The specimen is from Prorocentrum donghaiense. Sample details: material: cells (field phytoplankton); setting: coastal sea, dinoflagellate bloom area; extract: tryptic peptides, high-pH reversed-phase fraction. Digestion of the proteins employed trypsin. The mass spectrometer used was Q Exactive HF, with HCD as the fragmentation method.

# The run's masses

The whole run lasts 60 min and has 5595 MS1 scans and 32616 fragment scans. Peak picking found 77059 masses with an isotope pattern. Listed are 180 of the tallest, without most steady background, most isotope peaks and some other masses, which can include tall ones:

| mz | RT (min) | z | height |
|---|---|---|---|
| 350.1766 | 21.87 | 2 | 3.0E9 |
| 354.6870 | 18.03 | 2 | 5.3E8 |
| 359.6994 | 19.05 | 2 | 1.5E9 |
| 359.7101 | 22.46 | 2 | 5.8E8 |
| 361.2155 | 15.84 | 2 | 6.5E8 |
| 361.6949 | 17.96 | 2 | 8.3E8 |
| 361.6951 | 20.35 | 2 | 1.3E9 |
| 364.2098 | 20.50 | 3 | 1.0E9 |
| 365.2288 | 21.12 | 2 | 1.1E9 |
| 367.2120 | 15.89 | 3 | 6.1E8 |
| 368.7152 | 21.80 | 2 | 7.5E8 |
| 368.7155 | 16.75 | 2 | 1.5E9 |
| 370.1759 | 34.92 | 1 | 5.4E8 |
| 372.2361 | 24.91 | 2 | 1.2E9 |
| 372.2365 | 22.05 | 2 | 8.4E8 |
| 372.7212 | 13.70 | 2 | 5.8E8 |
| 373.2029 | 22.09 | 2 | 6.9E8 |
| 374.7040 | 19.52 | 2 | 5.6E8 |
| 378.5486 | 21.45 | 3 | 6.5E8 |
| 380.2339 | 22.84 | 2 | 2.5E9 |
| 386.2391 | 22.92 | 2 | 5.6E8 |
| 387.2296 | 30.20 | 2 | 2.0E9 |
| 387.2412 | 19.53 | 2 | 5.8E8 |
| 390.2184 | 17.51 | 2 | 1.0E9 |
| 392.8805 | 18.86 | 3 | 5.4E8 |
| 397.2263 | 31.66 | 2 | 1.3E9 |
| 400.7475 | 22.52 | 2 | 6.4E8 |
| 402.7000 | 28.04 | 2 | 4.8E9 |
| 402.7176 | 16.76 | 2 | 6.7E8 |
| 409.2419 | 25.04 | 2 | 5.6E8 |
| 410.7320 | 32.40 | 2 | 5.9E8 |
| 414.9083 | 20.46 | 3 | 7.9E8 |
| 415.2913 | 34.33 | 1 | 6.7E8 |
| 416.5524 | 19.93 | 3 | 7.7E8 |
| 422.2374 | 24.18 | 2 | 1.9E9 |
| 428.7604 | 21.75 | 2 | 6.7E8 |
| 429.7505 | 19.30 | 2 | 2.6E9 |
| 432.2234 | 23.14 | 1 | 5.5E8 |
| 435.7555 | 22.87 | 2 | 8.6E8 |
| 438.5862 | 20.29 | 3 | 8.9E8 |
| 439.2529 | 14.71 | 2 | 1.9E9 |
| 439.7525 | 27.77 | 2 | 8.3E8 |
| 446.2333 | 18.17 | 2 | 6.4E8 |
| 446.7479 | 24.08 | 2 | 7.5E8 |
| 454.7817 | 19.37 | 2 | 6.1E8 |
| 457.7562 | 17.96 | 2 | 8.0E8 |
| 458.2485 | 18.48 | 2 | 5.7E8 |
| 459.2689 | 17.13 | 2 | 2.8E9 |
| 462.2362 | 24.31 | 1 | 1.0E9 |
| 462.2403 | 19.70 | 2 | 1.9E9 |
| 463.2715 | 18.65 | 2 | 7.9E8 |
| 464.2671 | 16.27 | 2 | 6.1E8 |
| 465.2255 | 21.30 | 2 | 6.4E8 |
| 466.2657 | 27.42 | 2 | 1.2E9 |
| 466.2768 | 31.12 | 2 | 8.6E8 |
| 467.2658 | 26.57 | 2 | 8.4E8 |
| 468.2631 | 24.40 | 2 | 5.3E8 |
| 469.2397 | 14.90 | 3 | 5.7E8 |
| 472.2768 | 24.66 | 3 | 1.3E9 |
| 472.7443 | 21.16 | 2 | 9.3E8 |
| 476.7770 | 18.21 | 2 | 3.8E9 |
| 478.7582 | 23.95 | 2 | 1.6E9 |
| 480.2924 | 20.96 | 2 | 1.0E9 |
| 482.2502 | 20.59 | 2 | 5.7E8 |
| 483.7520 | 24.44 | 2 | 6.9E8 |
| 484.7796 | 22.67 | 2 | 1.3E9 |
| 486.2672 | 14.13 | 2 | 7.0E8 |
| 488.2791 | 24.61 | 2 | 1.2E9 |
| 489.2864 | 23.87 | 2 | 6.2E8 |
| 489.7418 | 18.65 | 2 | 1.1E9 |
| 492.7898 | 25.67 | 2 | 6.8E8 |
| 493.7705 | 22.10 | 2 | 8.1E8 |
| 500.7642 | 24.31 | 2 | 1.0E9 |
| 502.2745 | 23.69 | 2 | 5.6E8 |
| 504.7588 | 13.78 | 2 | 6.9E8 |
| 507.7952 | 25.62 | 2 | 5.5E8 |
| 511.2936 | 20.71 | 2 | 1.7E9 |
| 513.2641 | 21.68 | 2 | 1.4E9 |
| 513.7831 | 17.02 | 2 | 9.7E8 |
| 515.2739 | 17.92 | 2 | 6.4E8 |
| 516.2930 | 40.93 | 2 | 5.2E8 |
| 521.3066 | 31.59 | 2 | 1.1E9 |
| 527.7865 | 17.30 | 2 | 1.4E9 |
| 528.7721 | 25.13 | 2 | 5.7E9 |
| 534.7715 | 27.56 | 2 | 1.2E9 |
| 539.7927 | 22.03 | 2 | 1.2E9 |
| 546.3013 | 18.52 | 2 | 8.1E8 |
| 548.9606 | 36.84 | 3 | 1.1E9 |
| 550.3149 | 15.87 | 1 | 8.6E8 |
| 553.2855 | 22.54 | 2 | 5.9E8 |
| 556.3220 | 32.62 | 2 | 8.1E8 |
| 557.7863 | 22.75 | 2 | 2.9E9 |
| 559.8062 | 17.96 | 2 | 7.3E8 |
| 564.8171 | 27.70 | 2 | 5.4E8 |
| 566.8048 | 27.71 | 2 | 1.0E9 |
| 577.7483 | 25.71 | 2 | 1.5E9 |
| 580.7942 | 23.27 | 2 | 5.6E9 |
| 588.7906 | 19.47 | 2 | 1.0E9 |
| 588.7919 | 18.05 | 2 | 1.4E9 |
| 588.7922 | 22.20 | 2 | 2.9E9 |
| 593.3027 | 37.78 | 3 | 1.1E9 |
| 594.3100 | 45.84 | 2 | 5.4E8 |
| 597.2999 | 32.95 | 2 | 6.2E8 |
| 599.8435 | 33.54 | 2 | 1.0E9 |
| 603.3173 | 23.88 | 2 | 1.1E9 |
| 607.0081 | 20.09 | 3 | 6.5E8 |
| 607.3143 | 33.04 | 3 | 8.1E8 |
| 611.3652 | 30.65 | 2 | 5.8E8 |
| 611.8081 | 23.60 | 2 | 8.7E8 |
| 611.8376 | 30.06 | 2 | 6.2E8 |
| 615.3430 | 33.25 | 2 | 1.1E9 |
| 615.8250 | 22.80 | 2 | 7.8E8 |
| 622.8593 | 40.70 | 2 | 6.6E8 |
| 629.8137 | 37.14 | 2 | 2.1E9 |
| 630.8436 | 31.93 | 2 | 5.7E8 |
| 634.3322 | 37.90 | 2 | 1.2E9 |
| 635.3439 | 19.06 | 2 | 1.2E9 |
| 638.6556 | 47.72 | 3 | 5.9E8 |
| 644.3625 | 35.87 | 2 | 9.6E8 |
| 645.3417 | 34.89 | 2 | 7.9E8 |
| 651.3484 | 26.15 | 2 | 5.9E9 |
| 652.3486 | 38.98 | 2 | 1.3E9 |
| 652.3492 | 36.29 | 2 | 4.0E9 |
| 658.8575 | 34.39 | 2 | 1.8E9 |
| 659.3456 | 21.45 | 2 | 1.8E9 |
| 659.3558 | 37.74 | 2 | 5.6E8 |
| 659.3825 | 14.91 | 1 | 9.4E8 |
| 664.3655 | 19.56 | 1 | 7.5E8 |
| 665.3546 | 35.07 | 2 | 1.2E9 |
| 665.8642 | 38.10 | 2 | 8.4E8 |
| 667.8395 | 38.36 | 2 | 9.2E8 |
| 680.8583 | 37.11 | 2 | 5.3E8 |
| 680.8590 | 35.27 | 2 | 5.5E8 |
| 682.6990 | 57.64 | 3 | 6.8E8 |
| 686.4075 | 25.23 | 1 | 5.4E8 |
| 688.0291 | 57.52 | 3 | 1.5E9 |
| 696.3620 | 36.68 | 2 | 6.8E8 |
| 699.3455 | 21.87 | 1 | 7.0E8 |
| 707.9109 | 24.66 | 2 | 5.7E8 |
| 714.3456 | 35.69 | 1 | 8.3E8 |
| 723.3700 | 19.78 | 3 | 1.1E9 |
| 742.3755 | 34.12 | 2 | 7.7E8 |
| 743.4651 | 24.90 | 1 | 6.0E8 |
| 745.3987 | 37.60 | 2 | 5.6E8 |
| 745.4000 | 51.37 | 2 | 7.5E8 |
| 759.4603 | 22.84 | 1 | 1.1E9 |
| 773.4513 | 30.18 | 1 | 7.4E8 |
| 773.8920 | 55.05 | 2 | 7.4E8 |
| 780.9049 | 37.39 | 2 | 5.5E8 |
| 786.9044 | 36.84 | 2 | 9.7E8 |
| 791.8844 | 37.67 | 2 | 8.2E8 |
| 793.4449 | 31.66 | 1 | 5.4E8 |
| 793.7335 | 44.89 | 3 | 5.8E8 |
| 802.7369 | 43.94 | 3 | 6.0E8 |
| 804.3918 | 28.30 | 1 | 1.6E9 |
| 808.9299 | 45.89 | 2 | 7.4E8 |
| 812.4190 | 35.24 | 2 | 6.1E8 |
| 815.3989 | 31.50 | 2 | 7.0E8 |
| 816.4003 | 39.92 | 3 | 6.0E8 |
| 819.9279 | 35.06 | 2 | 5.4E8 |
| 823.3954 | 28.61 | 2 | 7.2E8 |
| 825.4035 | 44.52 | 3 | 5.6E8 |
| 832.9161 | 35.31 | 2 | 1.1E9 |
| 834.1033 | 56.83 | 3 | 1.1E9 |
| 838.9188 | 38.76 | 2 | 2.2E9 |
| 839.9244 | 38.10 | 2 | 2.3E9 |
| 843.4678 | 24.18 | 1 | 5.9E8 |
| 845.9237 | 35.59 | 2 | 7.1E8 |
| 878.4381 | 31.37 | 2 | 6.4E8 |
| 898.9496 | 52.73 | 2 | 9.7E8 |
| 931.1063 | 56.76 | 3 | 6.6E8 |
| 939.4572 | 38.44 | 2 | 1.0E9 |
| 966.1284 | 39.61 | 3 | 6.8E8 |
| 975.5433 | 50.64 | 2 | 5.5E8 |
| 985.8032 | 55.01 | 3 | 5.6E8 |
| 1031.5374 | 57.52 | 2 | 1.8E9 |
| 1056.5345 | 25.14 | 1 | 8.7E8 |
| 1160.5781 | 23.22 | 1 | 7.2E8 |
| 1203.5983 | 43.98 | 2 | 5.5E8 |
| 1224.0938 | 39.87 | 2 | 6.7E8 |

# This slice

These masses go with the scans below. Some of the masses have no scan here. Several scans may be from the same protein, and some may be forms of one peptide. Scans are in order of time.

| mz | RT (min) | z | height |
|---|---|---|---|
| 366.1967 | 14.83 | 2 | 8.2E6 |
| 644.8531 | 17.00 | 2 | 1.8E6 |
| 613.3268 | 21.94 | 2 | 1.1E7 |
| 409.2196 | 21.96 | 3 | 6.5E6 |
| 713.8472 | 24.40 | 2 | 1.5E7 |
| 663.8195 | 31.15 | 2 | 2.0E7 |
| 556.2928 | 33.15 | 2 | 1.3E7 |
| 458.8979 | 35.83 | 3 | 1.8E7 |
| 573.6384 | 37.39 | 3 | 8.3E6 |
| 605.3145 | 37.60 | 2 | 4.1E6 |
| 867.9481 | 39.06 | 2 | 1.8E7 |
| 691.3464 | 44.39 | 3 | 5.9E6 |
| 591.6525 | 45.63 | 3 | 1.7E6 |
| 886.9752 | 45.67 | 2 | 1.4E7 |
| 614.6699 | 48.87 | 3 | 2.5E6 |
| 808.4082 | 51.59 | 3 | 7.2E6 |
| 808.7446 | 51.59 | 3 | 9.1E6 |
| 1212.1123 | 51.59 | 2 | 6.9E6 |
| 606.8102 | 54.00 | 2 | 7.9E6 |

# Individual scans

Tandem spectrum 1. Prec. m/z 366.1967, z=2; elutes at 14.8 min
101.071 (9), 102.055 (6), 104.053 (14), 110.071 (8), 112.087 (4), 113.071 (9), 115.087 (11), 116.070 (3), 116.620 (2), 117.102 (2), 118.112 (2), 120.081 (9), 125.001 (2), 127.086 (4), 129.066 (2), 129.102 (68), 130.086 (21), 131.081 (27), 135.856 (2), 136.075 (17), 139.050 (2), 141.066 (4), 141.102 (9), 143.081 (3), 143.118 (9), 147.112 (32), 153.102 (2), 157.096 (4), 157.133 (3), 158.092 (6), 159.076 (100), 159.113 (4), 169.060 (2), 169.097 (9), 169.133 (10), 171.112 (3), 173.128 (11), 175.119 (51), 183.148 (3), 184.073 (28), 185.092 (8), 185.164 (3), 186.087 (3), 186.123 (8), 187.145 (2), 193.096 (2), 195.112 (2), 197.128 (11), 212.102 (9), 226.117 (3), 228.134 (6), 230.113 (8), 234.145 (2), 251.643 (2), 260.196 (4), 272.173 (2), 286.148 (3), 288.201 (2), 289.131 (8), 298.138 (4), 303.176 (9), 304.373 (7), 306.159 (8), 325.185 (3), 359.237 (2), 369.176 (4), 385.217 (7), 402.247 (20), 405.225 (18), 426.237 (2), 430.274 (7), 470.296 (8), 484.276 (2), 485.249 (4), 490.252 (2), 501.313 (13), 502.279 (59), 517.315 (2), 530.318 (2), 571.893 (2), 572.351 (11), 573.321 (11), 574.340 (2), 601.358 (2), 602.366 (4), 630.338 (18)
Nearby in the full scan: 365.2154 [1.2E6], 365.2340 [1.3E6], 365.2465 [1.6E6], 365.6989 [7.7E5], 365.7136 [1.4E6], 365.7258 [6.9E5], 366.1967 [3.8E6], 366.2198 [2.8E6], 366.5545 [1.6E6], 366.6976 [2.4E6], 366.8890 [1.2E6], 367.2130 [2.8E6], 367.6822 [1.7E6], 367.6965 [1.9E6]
Assignments:
  175.119 y1
  306.159 y2
  405.225 y3
  502.279 y4
  251.643 y4^2
  573.321 y5
  630.338 y6
  159.076 b2
  230.113 b3
  426.237 b5
  158.092 y1-17
  289.131 y2-17
  485.249 y4-17
  141.066 b2-18
  212.102 b3-18
  131.081 a2
  101.071 internal GA-28
  129.066 internal GA
  141.102 internal AP-28
  169.097 internal AP
  169.133 internal PV-28
  197.128 internal PV
  226.117 internal GAP
  325.185 internal GAPV
  104.053 imm M
  112.087 imm R-17
Shortlist:
  TGAPVMR - confident, 99%

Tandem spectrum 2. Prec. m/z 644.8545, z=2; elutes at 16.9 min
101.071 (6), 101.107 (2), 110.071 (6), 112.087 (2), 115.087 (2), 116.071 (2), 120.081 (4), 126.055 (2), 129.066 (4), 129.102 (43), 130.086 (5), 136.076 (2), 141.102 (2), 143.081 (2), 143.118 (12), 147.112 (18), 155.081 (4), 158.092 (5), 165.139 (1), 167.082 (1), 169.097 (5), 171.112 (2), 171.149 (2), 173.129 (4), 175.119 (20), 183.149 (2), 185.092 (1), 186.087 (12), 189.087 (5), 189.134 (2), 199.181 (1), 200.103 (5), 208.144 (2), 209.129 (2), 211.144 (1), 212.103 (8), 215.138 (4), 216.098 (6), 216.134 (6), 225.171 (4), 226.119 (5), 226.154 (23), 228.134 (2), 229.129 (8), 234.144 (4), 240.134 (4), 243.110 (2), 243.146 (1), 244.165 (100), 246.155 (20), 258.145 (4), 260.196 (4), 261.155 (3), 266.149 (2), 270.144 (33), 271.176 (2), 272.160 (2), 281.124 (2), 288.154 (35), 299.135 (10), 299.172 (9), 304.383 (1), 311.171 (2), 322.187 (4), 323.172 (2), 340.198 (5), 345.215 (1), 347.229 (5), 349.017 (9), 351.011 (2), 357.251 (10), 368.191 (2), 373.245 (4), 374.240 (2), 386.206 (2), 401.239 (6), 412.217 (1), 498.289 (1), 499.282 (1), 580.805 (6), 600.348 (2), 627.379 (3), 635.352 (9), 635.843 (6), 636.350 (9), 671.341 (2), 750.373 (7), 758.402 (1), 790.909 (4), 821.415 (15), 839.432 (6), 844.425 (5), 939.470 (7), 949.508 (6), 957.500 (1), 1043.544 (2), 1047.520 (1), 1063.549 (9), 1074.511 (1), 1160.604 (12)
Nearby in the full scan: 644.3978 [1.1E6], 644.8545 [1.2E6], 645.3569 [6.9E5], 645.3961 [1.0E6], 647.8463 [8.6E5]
Assignments:
  175.119 y1
  246.155 y2
  635.352 y5
  750.373 y6
  821.415 y7
  949.508 y8
  1063.549 y9
  1160.604 y10
  580.805 y10^2
  226.154 b2
  340.198 b3
  1043.544 b9
  158.092 y1-17
  229.129 y2-17
  208.144 b2-18
  209.129 b2-17
  322.187 b3-18
  323.172 b3-17
  101.107 a1
  635.843 p-18^2
  112.087 imm R-17
  120.081 imm F
  636.350 p-18^2 iso1
Shortlist:
  KPNKADFIEAR - confident, 99%

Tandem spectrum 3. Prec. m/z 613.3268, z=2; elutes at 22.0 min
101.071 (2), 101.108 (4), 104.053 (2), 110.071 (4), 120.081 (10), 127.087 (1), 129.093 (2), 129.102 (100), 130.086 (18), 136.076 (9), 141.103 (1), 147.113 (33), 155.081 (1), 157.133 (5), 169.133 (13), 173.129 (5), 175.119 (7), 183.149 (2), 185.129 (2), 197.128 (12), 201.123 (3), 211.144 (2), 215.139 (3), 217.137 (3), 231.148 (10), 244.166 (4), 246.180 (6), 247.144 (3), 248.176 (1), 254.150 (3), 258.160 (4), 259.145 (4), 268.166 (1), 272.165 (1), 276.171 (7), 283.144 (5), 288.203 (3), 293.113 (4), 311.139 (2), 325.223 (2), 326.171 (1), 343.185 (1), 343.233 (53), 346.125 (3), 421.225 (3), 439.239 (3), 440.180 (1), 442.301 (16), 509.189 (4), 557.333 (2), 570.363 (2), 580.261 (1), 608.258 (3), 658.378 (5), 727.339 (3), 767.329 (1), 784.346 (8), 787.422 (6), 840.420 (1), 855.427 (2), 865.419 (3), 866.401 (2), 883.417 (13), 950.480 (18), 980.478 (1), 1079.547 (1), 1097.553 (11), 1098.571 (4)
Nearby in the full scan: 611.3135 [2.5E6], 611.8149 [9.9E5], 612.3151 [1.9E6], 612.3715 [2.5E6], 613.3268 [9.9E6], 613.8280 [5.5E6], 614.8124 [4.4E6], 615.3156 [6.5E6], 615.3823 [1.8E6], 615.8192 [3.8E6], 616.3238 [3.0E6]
Assignments:
  147.113 y1
  246.180 y2
  343.233 y3
  442.301 y4
  557.333 y5
  658.378 y6
  787.422 y7
  950.480 y8
  1097.553 y9
  276.171 b2
  439.239 b3
  784.346 b6
  883.417 b7
  980.478 b8
  1079.547 b9
  129.102 y1-18
  130.086 y1-17
  325.223 y3-18
  258.160 b2-18
  259.145 b2-17
  421.225 b3-18
  767.329 b6-17
  865.419 b7-18
  866.401 b7-17
  101.108 a1
  248.176 a2
  855.427 a7
  169.133 internal VP-28
  197.128 internal VP
  283.144 internal FY-28
  293.113 internal YE
  311.139 internal FY
  346.125 internal ETD
  440.180 internal FYE
  509.189 internal YETD
  120.081 imm F
  136.076 imm Y
Shortlist:
  KFYETDVPVK - confident, 99%

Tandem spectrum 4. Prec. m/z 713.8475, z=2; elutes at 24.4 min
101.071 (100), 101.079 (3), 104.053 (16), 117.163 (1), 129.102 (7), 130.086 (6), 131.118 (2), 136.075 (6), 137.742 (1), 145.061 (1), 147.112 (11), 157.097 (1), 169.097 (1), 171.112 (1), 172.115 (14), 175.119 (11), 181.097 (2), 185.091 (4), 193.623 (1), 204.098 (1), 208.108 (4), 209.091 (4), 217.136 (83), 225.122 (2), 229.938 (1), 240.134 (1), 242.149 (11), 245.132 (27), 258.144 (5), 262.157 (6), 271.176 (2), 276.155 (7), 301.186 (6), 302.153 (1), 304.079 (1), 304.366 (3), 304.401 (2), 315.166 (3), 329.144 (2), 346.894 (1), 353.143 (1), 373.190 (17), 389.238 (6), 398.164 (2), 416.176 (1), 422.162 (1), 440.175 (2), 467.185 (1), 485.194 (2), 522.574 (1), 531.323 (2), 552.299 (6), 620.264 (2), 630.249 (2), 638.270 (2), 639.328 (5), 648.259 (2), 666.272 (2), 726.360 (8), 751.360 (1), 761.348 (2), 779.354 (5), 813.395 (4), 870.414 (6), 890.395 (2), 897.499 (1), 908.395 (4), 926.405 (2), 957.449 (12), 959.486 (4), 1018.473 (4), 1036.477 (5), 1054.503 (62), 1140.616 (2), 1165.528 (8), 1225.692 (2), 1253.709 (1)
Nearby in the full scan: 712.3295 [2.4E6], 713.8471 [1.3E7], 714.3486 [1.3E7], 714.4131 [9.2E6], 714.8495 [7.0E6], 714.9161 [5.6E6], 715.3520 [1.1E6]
Assignments:
  147.112 y1
  276.155 y2
  389.238 y3
  552.299 y4
  639.328 y5
  726.360 y6
  813.395 y7
  870.414 y8
  957.449 y9
  1054.503 y10
  245.132 b2
  373.190 b3
  129.102 y1-18
  130.086 y1-17
  258.144 y2-18
  1165.528 y11-17
  217.136 a2
  145.061 internal SG
  157.097 internal PS-28
  185.091 internal PS
  242.149 internal LQ
  329.144 internal PSGS
  416.176 internal PSGSS
  101.071 imm Q
  104.053 imm M
  136.075 imm Y
Shortlist:
  MLQPSGSSSYLEK - confident, 99%

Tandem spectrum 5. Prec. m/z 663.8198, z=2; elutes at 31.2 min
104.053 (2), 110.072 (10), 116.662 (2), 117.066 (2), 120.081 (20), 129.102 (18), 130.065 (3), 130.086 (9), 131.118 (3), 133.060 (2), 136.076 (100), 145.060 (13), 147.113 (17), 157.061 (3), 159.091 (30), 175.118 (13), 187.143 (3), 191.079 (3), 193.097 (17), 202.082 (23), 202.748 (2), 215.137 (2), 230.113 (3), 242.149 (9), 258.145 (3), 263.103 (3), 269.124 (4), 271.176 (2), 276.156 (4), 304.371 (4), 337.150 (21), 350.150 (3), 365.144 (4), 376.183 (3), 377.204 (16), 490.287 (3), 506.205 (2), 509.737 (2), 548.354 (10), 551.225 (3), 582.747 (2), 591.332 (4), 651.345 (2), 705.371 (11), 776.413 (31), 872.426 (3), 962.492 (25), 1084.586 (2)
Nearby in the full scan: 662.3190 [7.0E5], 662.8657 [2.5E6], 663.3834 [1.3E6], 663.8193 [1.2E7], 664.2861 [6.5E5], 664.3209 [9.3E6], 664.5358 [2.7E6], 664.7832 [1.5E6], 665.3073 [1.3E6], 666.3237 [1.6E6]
Assignments:
  147.113 y1
  276.156 y2
  377.204 y3
  490.287 y4
  591.332 y5
  705.371 y6
  776.413 y7
  962.492 y8
  145.060 b2
  202.082 b3
  365.144 b4
  551.225 b5
  129.102 y1-18
  130.086 y1-17
  258.145 y2-18
  117.066 a2
  337.150 a4
  187.143 internal TL-28
  215.137 internal TL
  350.150 internal YW
  136.076 imm Y
  159.091 imm W
Shortlist:
  SGGYWANTLTEK - confident, 99%

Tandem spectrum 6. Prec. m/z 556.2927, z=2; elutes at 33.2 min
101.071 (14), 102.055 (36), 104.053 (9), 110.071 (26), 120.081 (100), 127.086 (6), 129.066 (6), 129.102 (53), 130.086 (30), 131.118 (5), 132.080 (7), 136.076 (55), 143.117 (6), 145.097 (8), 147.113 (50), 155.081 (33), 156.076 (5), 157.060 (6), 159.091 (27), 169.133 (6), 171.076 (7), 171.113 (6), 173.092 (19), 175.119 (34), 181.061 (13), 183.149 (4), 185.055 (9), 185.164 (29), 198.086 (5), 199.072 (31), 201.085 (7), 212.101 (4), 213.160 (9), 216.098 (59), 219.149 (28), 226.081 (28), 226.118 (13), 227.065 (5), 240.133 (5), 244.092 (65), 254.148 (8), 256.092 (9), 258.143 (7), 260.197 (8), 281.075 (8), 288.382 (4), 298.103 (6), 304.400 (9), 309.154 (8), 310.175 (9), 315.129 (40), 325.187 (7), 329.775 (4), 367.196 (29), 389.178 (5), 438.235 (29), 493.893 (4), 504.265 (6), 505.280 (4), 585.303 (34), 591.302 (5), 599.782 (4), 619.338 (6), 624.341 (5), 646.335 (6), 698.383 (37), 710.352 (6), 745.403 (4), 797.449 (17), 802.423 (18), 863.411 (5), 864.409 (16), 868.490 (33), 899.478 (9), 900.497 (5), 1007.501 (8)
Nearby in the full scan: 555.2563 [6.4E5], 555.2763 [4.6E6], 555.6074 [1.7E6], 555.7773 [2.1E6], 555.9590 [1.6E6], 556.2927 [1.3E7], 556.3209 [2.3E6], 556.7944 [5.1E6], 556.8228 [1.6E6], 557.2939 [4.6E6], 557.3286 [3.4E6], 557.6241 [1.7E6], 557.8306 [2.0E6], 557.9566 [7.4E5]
Assignments:
  147.113 y1
  310.175 y2
  367.196 y3
  438.235 y4
  585.303 y5
  698.383 y6
  797.449 y7
  868.490 y8
  244.092 b2
  315.129 b3
  129.102 y1-18
  130.086 y1-17
  226.081 b2-18
  227.065 b2-17
  298.103 b3-17
  216.098 a2
  101.071 internal AG-28
  129.066 internal AG
  143.117 internal AV-28
  171.113 internal AV
  173.092 internal EA-28
  185.164 internal VL-28
  201.085 internal EA
  213.160 internal VL
  102.055 imm E
  120.081 imm F
  136.076 imm Y
Shortlist:
  NEAVLFAGYK - confident, 99%

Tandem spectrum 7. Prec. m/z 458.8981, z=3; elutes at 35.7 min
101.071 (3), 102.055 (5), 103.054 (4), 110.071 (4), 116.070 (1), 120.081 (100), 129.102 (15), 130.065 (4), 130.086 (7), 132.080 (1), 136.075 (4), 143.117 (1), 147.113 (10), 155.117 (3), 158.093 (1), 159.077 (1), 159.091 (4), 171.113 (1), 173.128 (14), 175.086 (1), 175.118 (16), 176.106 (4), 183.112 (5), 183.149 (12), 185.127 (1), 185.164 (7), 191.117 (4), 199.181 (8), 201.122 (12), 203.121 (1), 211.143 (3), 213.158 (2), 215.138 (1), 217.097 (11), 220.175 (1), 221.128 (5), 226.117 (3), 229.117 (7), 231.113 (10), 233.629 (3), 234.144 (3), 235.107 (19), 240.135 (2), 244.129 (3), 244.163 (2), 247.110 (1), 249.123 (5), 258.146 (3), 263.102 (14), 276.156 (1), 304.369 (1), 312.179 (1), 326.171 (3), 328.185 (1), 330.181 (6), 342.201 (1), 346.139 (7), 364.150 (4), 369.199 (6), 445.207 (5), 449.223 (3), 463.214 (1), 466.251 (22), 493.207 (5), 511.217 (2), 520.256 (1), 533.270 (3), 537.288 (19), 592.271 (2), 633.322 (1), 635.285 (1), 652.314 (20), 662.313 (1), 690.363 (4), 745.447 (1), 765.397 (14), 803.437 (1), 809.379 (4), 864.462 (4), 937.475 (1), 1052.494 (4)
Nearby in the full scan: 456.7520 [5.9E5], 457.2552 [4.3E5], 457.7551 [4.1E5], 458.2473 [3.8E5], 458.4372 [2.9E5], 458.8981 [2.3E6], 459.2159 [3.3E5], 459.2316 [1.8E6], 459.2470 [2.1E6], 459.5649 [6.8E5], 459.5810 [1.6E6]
Assignments:
  175.118 y1
  312.179 y2
  369.199 y3
  466.251 y4
  233.629 y4^2
  537.288 y5
  652.314 y6
  765.397 y7
  864.462 y8
  263.102 b2
  511.217 b4
  158.093 y1-17
  449.223 y4-17
  520.256 y5-17
  635.285 y6-17
  493.207 b4-18
  592.271 b5-18
  235.107 a2
  173.128 internal TV-28
  183.112 internal TV-18
  185.164 internal VI-28
  201.122 internal TV
  213.158 internal VI
  221.128 internal FT-28
  226.117 internal APG
  229.117 internal ID
  231.113 internal FT-18
  249.123 internal FT
  328.185 internal VID
  346.139 internal DFT-18
  364.150 internal DFT
  463.214 internal DFTV
  110.071 imm H
  120.081 imm F
Shortlist:
  FDFTVIDAPGHR - confident, 98%

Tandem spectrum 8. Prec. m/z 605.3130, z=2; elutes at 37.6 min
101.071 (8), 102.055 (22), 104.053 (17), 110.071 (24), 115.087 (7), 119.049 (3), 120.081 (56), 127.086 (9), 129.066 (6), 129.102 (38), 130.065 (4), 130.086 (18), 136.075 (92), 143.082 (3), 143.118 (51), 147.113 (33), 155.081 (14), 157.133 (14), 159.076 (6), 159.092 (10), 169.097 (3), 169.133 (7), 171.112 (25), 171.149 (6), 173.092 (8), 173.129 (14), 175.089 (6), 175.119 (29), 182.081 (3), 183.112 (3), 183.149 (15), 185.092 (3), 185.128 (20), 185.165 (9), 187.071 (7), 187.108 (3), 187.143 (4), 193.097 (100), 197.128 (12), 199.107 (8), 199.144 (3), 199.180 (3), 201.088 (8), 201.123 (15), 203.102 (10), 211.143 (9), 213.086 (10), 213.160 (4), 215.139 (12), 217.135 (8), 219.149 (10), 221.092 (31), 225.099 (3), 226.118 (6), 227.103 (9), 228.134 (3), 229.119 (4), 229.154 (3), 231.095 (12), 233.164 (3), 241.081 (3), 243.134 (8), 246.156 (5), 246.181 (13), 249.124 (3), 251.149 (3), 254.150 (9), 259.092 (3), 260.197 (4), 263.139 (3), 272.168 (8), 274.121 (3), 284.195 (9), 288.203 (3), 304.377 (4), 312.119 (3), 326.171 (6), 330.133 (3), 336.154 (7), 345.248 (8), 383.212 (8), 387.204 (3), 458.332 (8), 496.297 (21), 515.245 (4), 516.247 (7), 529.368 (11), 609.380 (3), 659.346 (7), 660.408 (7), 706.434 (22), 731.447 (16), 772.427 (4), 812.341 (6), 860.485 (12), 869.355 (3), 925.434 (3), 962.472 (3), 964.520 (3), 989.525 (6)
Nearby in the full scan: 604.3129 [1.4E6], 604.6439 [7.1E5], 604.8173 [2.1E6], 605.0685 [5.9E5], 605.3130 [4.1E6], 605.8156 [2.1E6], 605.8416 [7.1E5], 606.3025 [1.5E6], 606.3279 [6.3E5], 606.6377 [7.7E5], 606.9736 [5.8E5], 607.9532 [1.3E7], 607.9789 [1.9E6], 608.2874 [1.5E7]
Assignments:
  147.113 y1
  246.181 y2
  345.248 y3
  458.332 y4
  529.368 y5
  660.408 y6
  731.447 y7
  860.485 y8
  989.525 y9
  221.092 b2
  129.102 y1-18
  130.086 y1-17
  229.154 y2-17
  193.097 a2
  274.121 internal AMA
  284.195 internal ALV
  387.204 internal AMAL
  102.055 imm E
  104.053 imm M
  136.075 imm Y
Shortlist:
  GYEEAMALVVK - confident, 99%

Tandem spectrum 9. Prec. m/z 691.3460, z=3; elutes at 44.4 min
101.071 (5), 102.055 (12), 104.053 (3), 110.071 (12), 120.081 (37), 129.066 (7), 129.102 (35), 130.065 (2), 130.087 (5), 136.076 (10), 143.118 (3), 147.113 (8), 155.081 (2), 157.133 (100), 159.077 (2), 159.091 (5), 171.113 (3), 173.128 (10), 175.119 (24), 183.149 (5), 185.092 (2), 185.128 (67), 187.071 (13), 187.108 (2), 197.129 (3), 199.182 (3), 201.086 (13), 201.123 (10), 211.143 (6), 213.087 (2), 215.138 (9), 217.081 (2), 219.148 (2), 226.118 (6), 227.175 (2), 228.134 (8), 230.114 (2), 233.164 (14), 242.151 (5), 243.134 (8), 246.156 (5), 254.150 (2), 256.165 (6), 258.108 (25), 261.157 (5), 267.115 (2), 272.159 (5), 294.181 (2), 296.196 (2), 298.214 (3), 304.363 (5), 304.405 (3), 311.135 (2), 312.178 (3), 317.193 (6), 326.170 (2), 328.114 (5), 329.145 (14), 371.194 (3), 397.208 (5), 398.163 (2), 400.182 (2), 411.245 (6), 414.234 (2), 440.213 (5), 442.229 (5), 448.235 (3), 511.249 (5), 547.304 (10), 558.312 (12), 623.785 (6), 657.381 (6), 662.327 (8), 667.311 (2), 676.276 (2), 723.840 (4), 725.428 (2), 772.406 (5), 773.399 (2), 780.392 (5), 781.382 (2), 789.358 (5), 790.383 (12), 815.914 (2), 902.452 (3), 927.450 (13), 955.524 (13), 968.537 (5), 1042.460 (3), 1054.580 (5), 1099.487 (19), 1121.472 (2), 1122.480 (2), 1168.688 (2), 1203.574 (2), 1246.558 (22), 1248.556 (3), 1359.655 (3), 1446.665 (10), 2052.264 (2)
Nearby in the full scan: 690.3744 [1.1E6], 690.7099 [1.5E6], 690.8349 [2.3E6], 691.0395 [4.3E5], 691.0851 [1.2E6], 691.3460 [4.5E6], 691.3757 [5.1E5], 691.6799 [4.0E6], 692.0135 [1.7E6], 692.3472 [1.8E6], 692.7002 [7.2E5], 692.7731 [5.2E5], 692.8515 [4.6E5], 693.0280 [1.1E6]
Assignments:
  175.119 y1
  246.156 y2
  317.193 y3
  448.235 y4
  547.304 y5
  662.327 y6
  790.383 y7
  927.450 y8
  1042.460 y9
  1099.487 y10
  1246.558 y11
  623.785 y11^2
  1359.655 y12
  1446.665 y13
  723.840 y13^2
  780.392 y14^2
  815.914 y15^2
  185.128 b2
  256.165 b3
  442.229 b5
  955.524 b10-18
  157.133 a2
  414.234 a5
  129.066 internal AG
  159.077 internal GE-28
  173.128 internal LS-28
  187.071 internal GE
  201.086 internal EA
  201.123 internal LS
  233.164 internal IF-28
  242.151 internal LAG
  254.150 internal ALS-18
  258.108 internal AGE
  261.157 internal IF
  272.159 internal ALS
  329.145 internal AGEA
  371.194 internal LAGE
  101.071 imm Q
  102.055 imm E
  104.053 imm M
  110.071 imm H
  120.081 imm F
Shortlist:
  ALAGEALSIFGDHQDVMAAR - confident, 99%

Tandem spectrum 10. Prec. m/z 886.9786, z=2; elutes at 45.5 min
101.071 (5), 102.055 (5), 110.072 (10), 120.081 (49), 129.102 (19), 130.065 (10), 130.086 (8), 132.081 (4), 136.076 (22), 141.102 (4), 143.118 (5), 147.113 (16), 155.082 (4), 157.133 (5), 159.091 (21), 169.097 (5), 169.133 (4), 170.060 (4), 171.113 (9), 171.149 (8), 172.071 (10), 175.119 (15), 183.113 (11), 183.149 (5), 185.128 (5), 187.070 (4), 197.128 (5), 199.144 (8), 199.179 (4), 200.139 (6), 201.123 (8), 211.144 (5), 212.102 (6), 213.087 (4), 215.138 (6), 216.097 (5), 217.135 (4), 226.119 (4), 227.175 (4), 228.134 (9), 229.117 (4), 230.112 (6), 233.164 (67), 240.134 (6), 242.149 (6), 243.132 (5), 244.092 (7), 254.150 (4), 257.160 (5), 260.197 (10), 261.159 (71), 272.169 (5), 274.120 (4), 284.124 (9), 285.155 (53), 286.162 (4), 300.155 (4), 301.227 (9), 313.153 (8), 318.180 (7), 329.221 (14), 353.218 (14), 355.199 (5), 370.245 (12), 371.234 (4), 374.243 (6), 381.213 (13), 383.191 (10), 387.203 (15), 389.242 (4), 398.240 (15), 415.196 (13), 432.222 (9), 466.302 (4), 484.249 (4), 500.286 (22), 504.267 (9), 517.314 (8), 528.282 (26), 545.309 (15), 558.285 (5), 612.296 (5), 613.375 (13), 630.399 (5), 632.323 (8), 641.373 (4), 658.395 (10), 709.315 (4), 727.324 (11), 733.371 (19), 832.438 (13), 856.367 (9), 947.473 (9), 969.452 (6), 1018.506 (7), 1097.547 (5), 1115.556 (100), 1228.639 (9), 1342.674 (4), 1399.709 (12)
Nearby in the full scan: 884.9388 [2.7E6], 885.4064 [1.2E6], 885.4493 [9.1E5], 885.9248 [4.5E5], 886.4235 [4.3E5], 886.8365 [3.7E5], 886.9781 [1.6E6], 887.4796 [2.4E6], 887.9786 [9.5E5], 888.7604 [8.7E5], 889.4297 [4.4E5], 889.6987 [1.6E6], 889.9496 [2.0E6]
Assignments:
  147.113 y1
  260.197 y2
  389.242 y3
  504.267 y4
  632.323 y5
  733.371 y6
  832.438 y7
  947.473 y8
  1018.506 y9
  1115.556 y10
  558.285 y10^2
  1228.639 y11
  1342.674 y12
  1399.709 y13
  261.159 b2
  374.243 b3
  545.309 b5
  658.395 b6
  129.102 y1-18
  130.086 y1-17
  371.234 y3-18
  1097.547 y10-18
  528.282 b5-17
  641.373 b6-17
  233.164 a2
  517.314 a5
  630.399 a6
  141.102 internal PA-28
  143.118 internal IG-28
  169.097 internal PA
  171.113 internal IG
  172.071 internal GN
  183.113 internal VT-18
  183.149 internal LP-28
  187.070 internal AD
  200.139 internal NL-28
  201.123 internal VT
  211.144 internal LP
  212.102 internal TQ-18
  215.138 internal EL-28
  216.097 internal QD-28
  228.134 internal NL
  230.112 internal TQ
  243.132 internal EL
  244.092 internal QD
  284.124 internal PAD
  285.155 internal IGN
  318.180 internal FIG
  383.191 internal PADV
  398.240 internal IGNL
  432.222 internal FIGN
  612.296 internal PADVTQ
  101.071 imm Q
  102.055 imm E
  120.081 imm F
Shortlist:
  LFIGNLPADVTQDELK - confident, 99%

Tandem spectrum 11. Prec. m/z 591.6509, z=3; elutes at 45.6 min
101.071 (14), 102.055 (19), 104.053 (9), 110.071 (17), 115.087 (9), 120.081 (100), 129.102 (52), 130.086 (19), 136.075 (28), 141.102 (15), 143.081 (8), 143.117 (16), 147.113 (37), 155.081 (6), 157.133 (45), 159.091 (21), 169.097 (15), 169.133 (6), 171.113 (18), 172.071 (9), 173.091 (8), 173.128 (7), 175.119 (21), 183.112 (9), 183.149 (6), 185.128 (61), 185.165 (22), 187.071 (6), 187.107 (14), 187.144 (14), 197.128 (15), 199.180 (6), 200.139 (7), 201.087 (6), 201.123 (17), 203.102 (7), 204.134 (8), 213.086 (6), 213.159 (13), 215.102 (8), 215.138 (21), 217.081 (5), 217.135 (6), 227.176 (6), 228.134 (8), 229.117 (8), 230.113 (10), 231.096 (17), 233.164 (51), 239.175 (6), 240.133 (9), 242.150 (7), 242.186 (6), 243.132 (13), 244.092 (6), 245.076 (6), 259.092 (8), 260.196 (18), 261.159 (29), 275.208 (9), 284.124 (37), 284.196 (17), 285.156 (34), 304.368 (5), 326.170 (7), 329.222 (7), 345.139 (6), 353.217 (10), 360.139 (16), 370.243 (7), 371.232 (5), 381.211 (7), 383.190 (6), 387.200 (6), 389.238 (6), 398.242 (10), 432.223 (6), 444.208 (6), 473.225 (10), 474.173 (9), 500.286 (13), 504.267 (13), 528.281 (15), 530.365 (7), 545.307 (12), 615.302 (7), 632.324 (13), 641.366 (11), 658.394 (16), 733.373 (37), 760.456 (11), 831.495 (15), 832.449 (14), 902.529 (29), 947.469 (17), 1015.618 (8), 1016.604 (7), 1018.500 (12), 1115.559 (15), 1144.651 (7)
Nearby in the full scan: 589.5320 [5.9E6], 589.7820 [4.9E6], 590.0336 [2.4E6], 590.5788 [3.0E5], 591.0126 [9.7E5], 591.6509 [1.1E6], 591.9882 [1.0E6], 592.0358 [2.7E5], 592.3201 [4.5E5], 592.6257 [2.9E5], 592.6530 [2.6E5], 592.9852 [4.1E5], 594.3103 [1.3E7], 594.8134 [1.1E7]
The same neutral mass as scan 10, in a different charge state and at about the same time. Recurring here: that scan's y3, y4, y5, y6, y7, y8, y9 and y10.
Assignments:
  147.113 y1
  260.196 y2
  389.238 y3
  504.267 y4
  632.324 y5
  733.373 y6
  832.449 y7
  947.469 y8
  1018.500 y9
  1115.559 y10
  261.159 b2
  545.307 b5
  658.394 b6
  129.102 y1-18
  130.086 y1-17
  242.186 y2-18
  371.232 y3-18
  615.302 y5-17
  528.281 b5-17
  641.366 b6-17
  233.164 a2
  284.124 internal PAD
  285.156 internal IGN
  345.139 internal TQD
  383.190 internal PADV
  398.242 internal IGNL
  432.223 internal FIGN
  444.208 internal DVTQ
  101.071 imm Q
  102.055 imm E
  120.081 imm F
Shortlist:
  LFIGNLPADVTQDELK - confident, 99%

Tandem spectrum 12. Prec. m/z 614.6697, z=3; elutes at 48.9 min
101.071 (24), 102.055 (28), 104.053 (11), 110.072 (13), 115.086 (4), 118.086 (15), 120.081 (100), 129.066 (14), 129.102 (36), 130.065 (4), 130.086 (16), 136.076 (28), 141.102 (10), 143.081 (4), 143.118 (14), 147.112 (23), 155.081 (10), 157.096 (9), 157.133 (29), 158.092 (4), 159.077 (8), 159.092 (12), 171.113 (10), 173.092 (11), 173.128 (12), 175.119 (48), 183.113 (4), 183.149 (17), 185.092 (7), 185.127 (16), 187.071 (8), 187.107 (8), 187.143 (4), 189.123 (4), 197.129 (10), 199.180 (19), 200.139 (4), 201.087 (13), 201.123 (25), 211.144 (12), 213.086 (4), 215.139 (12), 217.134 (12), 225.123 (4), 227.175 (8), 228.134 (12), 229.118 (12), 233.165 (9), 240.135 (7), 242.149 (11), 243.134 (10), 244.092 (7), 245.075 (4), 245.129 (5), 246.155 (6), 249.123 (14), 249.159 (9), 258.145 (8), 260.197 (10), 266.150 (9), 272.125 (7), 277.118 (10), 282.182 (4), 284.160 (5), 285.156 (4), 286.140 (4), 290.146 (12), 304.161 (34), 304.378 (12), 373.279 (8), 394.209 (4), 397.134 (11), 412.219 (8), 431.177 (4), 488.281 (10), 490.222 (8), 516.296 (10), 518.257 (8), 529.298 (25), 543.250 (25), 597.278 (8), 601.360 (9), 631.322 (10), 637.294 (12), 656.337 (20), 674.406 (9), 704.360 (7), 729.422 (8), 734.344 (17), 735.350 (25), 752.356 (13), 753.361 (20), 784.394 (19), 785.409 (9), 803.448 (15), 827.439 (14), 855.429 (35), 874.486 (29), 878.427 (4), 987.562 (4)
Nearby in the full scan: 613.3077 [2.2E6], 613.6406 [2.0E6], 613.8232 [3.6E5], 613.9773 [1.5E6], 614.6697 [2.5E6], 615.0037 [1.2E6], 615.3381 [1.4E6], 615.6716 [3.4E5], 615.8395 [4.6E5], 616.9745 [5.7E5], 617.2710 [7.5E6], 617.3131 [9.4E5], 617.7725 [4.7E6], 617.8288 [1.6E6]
Assignments:
  147.112 y1
  260.197 y2
  373.279 y3
  187.143 y3^2
  674.406 y6
  803.448 y7
  874.486 y8
  987.562 y9
  543.250 b5
  656.337 b6
  784.394 b7
  855.429 b8
  129.102 y1-18
  130.086 y1-17
  827.439 a8
  101.071 imm Q
  102.055 imm E
Shortlist:
  ARADELQAIAEATEILK - confident, 99%

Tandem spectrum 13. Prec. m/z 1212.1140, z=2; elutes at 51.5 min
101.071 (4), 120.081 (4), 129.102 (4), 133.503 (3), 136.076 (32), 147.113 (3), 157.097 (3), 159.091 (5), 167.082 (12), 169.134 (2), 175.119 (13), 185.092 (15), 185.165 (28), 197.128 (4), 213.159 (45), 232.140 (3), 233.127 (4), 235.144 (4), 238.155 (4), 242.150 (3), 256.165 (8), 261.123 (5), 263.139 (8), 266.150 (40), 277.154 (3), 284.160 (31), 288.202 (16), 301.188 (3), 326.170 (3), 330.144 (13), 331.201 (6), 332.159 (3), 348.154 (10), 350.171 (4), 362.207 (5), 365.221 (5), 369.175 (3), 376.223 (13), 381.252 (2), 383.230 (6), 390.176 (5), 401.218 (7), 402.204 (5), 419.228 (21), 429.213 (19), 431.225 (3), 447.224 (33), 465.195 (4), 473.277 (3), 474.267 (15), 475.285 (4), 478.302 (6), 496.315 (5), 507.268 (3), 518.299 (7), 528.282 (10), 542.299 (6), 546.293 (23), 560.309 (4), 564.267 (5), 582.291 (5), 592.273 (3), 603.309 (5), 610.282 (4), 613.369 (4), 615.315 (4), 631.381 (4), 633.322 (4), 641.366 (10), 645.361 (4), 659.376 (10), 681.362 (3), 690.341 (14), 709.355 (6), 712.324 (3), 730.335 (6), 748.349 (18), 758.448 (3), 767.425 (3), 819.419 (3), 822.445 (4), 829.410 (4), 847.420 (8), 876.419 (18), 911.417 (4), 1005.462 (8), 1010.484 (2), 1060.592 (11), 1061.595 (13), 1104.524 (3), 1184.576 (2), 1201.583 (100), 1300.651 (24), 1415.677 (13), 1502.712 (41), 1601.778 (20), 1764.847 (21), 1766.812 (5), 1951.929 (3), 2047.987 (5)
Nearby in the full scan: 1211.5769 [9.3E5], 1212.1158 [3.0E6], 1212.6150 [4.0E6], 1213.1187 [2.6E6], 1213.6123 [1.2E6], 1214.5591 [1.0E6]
Assignments:
  175.119 y1
  288.202 y2
  474.267 y4
  603.309 y5
  690.341 y6
  876.419 y7
  1005.462 y8
  1104.524 y9
  1201.583 y10
  1300.651 y11
  1415.677 y12
  1502.712 y13
  1601.778 y14
  1764.847 y15
  2047.987 y18
  213.159 b2
  376.223 b3
  473.277 b4
  560.309 b5
  659.376 b6
  822.445 b7
  542.299 b5-18
  641.366 b6-18
  185.165 a2
  631.381 a6
  157.097 internal PS-28
  167.082 internal PS-18
  169.134 internal VP-28
  185.092 internal PS
  197.128 internal VP
  233.127 internal YP-28
  235.144 internal VY-28
  261.123 internal YP
  263.139 internal VY
  266.150 internal PSV-18
  277.154 internal IY
  284.160 internal PSV
  326.170 internal PVE
  330.144 internal YPS-18
  332.159 internal SVY-18
  348.154 internal YPS
  350.171 internal SVY
  362.207 internal VYV
  447.224 internal YPSV
  465.195 internal YVSD
  546.293 internal PSVYV
  633.322 internal PSVYVS
  136.076 imm Y
  159.091 imm W
Shortlist:
  VIYPSVYVSDVPVEWSEGEIR - confident, 99%

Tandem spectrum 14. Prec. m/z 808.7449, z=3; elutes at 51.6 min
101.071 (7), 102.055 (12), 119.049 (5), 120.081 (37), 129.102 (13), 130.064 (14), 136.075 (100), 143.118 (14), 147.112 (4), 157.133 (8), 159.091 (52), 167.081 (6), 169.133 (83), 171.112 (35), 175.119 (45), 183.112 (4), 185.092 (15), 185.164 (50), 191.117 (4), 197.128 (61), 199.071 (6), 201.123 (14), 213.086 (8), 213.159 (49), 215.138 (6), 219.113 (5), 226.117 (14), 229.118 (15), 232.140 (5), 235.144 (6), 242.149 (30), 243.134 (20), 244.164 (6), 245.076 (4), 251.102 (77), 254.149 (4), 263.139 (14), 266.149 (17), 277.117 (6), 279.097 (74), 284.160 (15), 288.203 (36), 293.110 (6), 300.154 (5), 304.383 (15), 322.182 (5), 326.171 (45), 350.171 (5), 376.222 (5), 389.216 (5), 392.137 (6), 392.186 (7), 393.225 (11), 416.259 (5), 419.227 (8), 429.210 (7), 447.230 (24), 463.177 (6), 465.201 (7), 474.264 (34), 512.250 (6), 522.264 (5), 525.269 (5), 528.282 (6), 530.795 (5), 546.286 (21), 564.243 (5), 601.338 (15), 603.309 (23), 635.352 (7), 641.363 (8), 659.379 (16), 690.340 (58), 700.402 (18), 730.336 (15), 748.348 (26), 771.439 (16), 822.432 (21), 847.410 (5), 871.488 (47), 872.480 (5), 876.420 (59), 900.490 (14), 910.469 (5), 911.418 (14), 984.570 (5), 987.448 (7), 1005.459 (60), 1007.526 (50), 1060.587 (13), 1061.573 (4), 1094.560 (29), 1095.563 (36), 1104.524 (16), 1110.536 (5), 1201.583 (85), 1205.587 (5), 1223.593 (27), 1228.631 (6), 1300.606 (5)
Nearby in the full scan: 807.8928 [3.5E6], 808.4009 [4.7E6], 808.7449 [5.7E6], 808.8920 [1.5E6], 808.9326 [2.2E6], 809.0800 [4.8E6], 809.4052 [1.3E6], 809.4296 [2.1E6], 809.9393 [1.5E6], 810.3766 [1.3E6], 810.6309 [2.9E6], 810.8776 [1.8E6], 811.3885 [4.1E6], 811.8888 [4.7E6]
Assignments:
  175.119 y1
  288.203 y2
  474.264 y4
  603.309 y5
  690.340 y6
  876.420 y7
  1005.459 y8
  1104.524 y9
  1201.583 y10
  213.159 b2
  376.222 b3
  659.379 b6
  822.432 b7
  987.448 y8-18
  641.363 b6-18
  185.164 a2
  266.149 internal PSV-18
  284.160 internal PSV
  300.154 internal GEI
  326.171 internal PVE
  350.171 internal SVY
  465.201 internal YVSD
  512.250 internal PVEW
  102.055 imm E
  136.075 imm Y
  159.091 imm W
Shortlist:
  VIYPSVYVSDVPVEWSEGEIR via the M+1 peak - confident, 99%

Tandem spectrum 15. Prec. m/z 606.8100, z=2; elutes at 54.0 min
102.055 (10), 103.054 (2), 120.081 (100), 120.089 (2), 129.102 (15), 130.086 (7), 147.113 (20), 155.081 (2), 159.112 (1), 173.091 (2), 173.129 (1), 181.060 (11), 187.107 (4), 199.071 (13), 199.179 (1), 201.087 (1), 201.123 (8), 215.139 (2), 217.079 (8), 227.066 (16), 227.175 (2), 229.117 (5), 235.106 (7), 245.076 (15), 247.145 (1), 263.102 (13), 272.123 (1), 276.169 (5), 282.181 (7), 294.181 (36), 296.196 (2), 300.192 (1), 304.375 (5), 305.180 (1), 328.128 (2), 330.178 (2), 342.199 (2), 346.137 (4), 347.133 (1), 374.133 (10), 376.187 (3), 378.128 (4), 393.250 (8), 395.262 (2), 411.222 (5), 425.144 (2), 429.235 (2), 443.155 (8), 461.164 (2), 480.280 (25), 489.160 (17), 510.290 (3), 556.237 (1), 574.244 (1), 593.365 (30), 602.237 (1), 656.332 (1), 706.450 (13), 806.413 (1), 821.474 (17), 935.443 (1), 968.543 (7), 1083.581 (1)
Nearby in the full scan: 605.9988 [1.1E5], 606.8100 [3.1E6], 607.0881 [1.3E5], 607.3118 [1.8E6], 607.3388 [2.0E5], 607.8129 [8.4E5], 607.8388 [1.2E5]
Assignments:
  147.113 y1
  294.181 y2
  393.250 y3
  480.280 y4
  593.365 y5
  706.450 y6
  821.474 y7
  968.543 y8
  245.076 b2
  129.102 y1-18
  130.086 y1-17
  276.169 y2-18
  227.066 b2-18
  374.133 b3-18
  489.160 b4-18
  102.055 a1
  217.079 a2
  159.112 internal SV-28
  173.129 internal LS-28
  187.107 internal SV
  199.179 internal IL-28
  201.123 internal LS
  227.175 internal IL
  229.117 internal DI
  235.106 internal DF-28
  247.145 internal VF
  263.102 internal DF
  282.181 internal LSV-18
  300.192 internal LSV
  342.199 internal DIL
  376.187 internal FDI
  378.128 internal DFD
  429.235 internal DILS
  120.081 imm F
Shortlist:
  EDFDILSVFK - confident, 99%

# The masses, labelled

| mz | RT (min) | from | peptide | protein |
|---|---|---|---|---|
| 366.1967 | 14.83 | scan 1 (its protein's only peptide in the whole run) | TGAPVMR | Non-specific serine/threonine protein kinase (A0ABN9SXK4) (rests on one peptide) |
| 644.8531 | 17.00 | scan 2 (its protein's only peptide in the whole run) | KPNKADFIEAR | peptidylprolyl isomerase (A0ABN9XWK2) (rests on one peptide) |
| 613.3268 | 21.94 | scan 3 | KFYETDVPVK | VDE lipocalin domain-containing protein (A0ABN9T5C2) |
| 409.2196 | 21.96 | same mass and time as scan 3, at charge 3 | KFYETDVPVK | VDE lipocalin domain-containing protein (A0ABN9T5C2) |
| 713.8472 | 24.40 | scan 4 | MLQPSGSSSYLEK | ER membrane protein complex subunit 7 beta-sandwich domain-containing protein (A0ABN9XMX5) |
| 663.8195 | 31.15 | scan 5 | SGGYWANTLTEK | VDE lipocalin domain-containing protein (A0ABN9T5C2) |
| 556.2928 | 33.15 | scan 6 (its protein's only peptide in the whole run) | NEAVLFAGYK | DNA-directed RNA polymerase RBP11-like dimerisation domain-containing protein (A0ABN9U656) (rests on one peptide) |
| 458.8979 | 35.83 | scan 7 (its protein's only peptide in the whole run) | FDFTVIDAPGHR | Elongation factor 1-alpha (A0A7S2TAP8) (rests on one peptide) |
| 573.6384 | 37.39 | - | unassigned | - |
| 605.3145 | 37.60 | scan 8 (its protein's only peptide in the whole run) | GYEEAMALVVK | Beta-lactamase-related domain-containing protein (A0ABN9QHE2) (rests on one peptide) |
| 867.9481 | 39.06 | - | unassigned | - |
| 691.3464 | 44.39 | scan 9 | ALAGEALSIFGDHQDVMAAR | Pyruvate:ferredoxin (Flavodoxin) oxidoreductase (A0ABN9PS01) |
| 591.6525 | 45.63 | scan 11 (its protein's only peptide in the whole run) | LFIGNLPADVTQDELK | RRM domain-containing protein (A0ABN9Q306) (rests on one peptide) |
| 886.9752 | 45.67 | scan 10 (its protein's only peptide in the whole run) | LFIGNLPADVTQDELK | RRM domain-containing protein (A0ABN9Q306) (rests on one peptide) |
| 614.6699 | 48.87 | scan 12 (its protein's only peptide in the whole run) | ARADELQAIAEATEILK | Uncharacterized protein (A0ABN9QSZ3) (rests on one peptide) |
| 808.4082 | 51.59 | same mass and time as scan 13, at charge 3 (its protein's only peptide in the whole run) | VIYPSVYVSDVPVEWSEGEIR | Uncharacterized protein (A0ABN9Y1K1) (rests on one peptide) |
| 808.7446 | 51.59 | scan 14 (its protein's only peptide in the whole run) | VIYPSVYVSDVPVEWSEGEIR via the M+1 peak | Uncharacterized protein (A0ABN9Y1K1) (rests on one peptide) |
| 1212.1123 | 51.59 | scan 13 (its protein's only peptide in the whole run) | VIYPSVYVSDVPVEWSEGEIR | Uncharacterized protein (A0ABN9Y1K1) (rests on one peptide) |
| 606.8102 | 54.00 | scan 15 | EDFDILSVFK | ER membrane protein complex subunit 7 beta-sandwich domain-containing protein (A0ABN9XMX5) |

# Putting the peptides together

- Scans 3 and 5: 2 peptides of VDE lipocalin domain-containing protein (PCOR1329_LOCUS35708, A0ABN9T5C2, Prorocentrum cordatum). These scans cover residues 319-328 and 383-394 of its 530 residues.
- Scans 4 and 15: 2 peptides of ER membrane protein complex subunit 7 beta-sandwich domain-containing protein (PCOR1329_LOCUS78257, A0ABN9XMX5, Prorocentrum cordatum). These scans cover residues 159-171 and 173-182 of its 226 residues.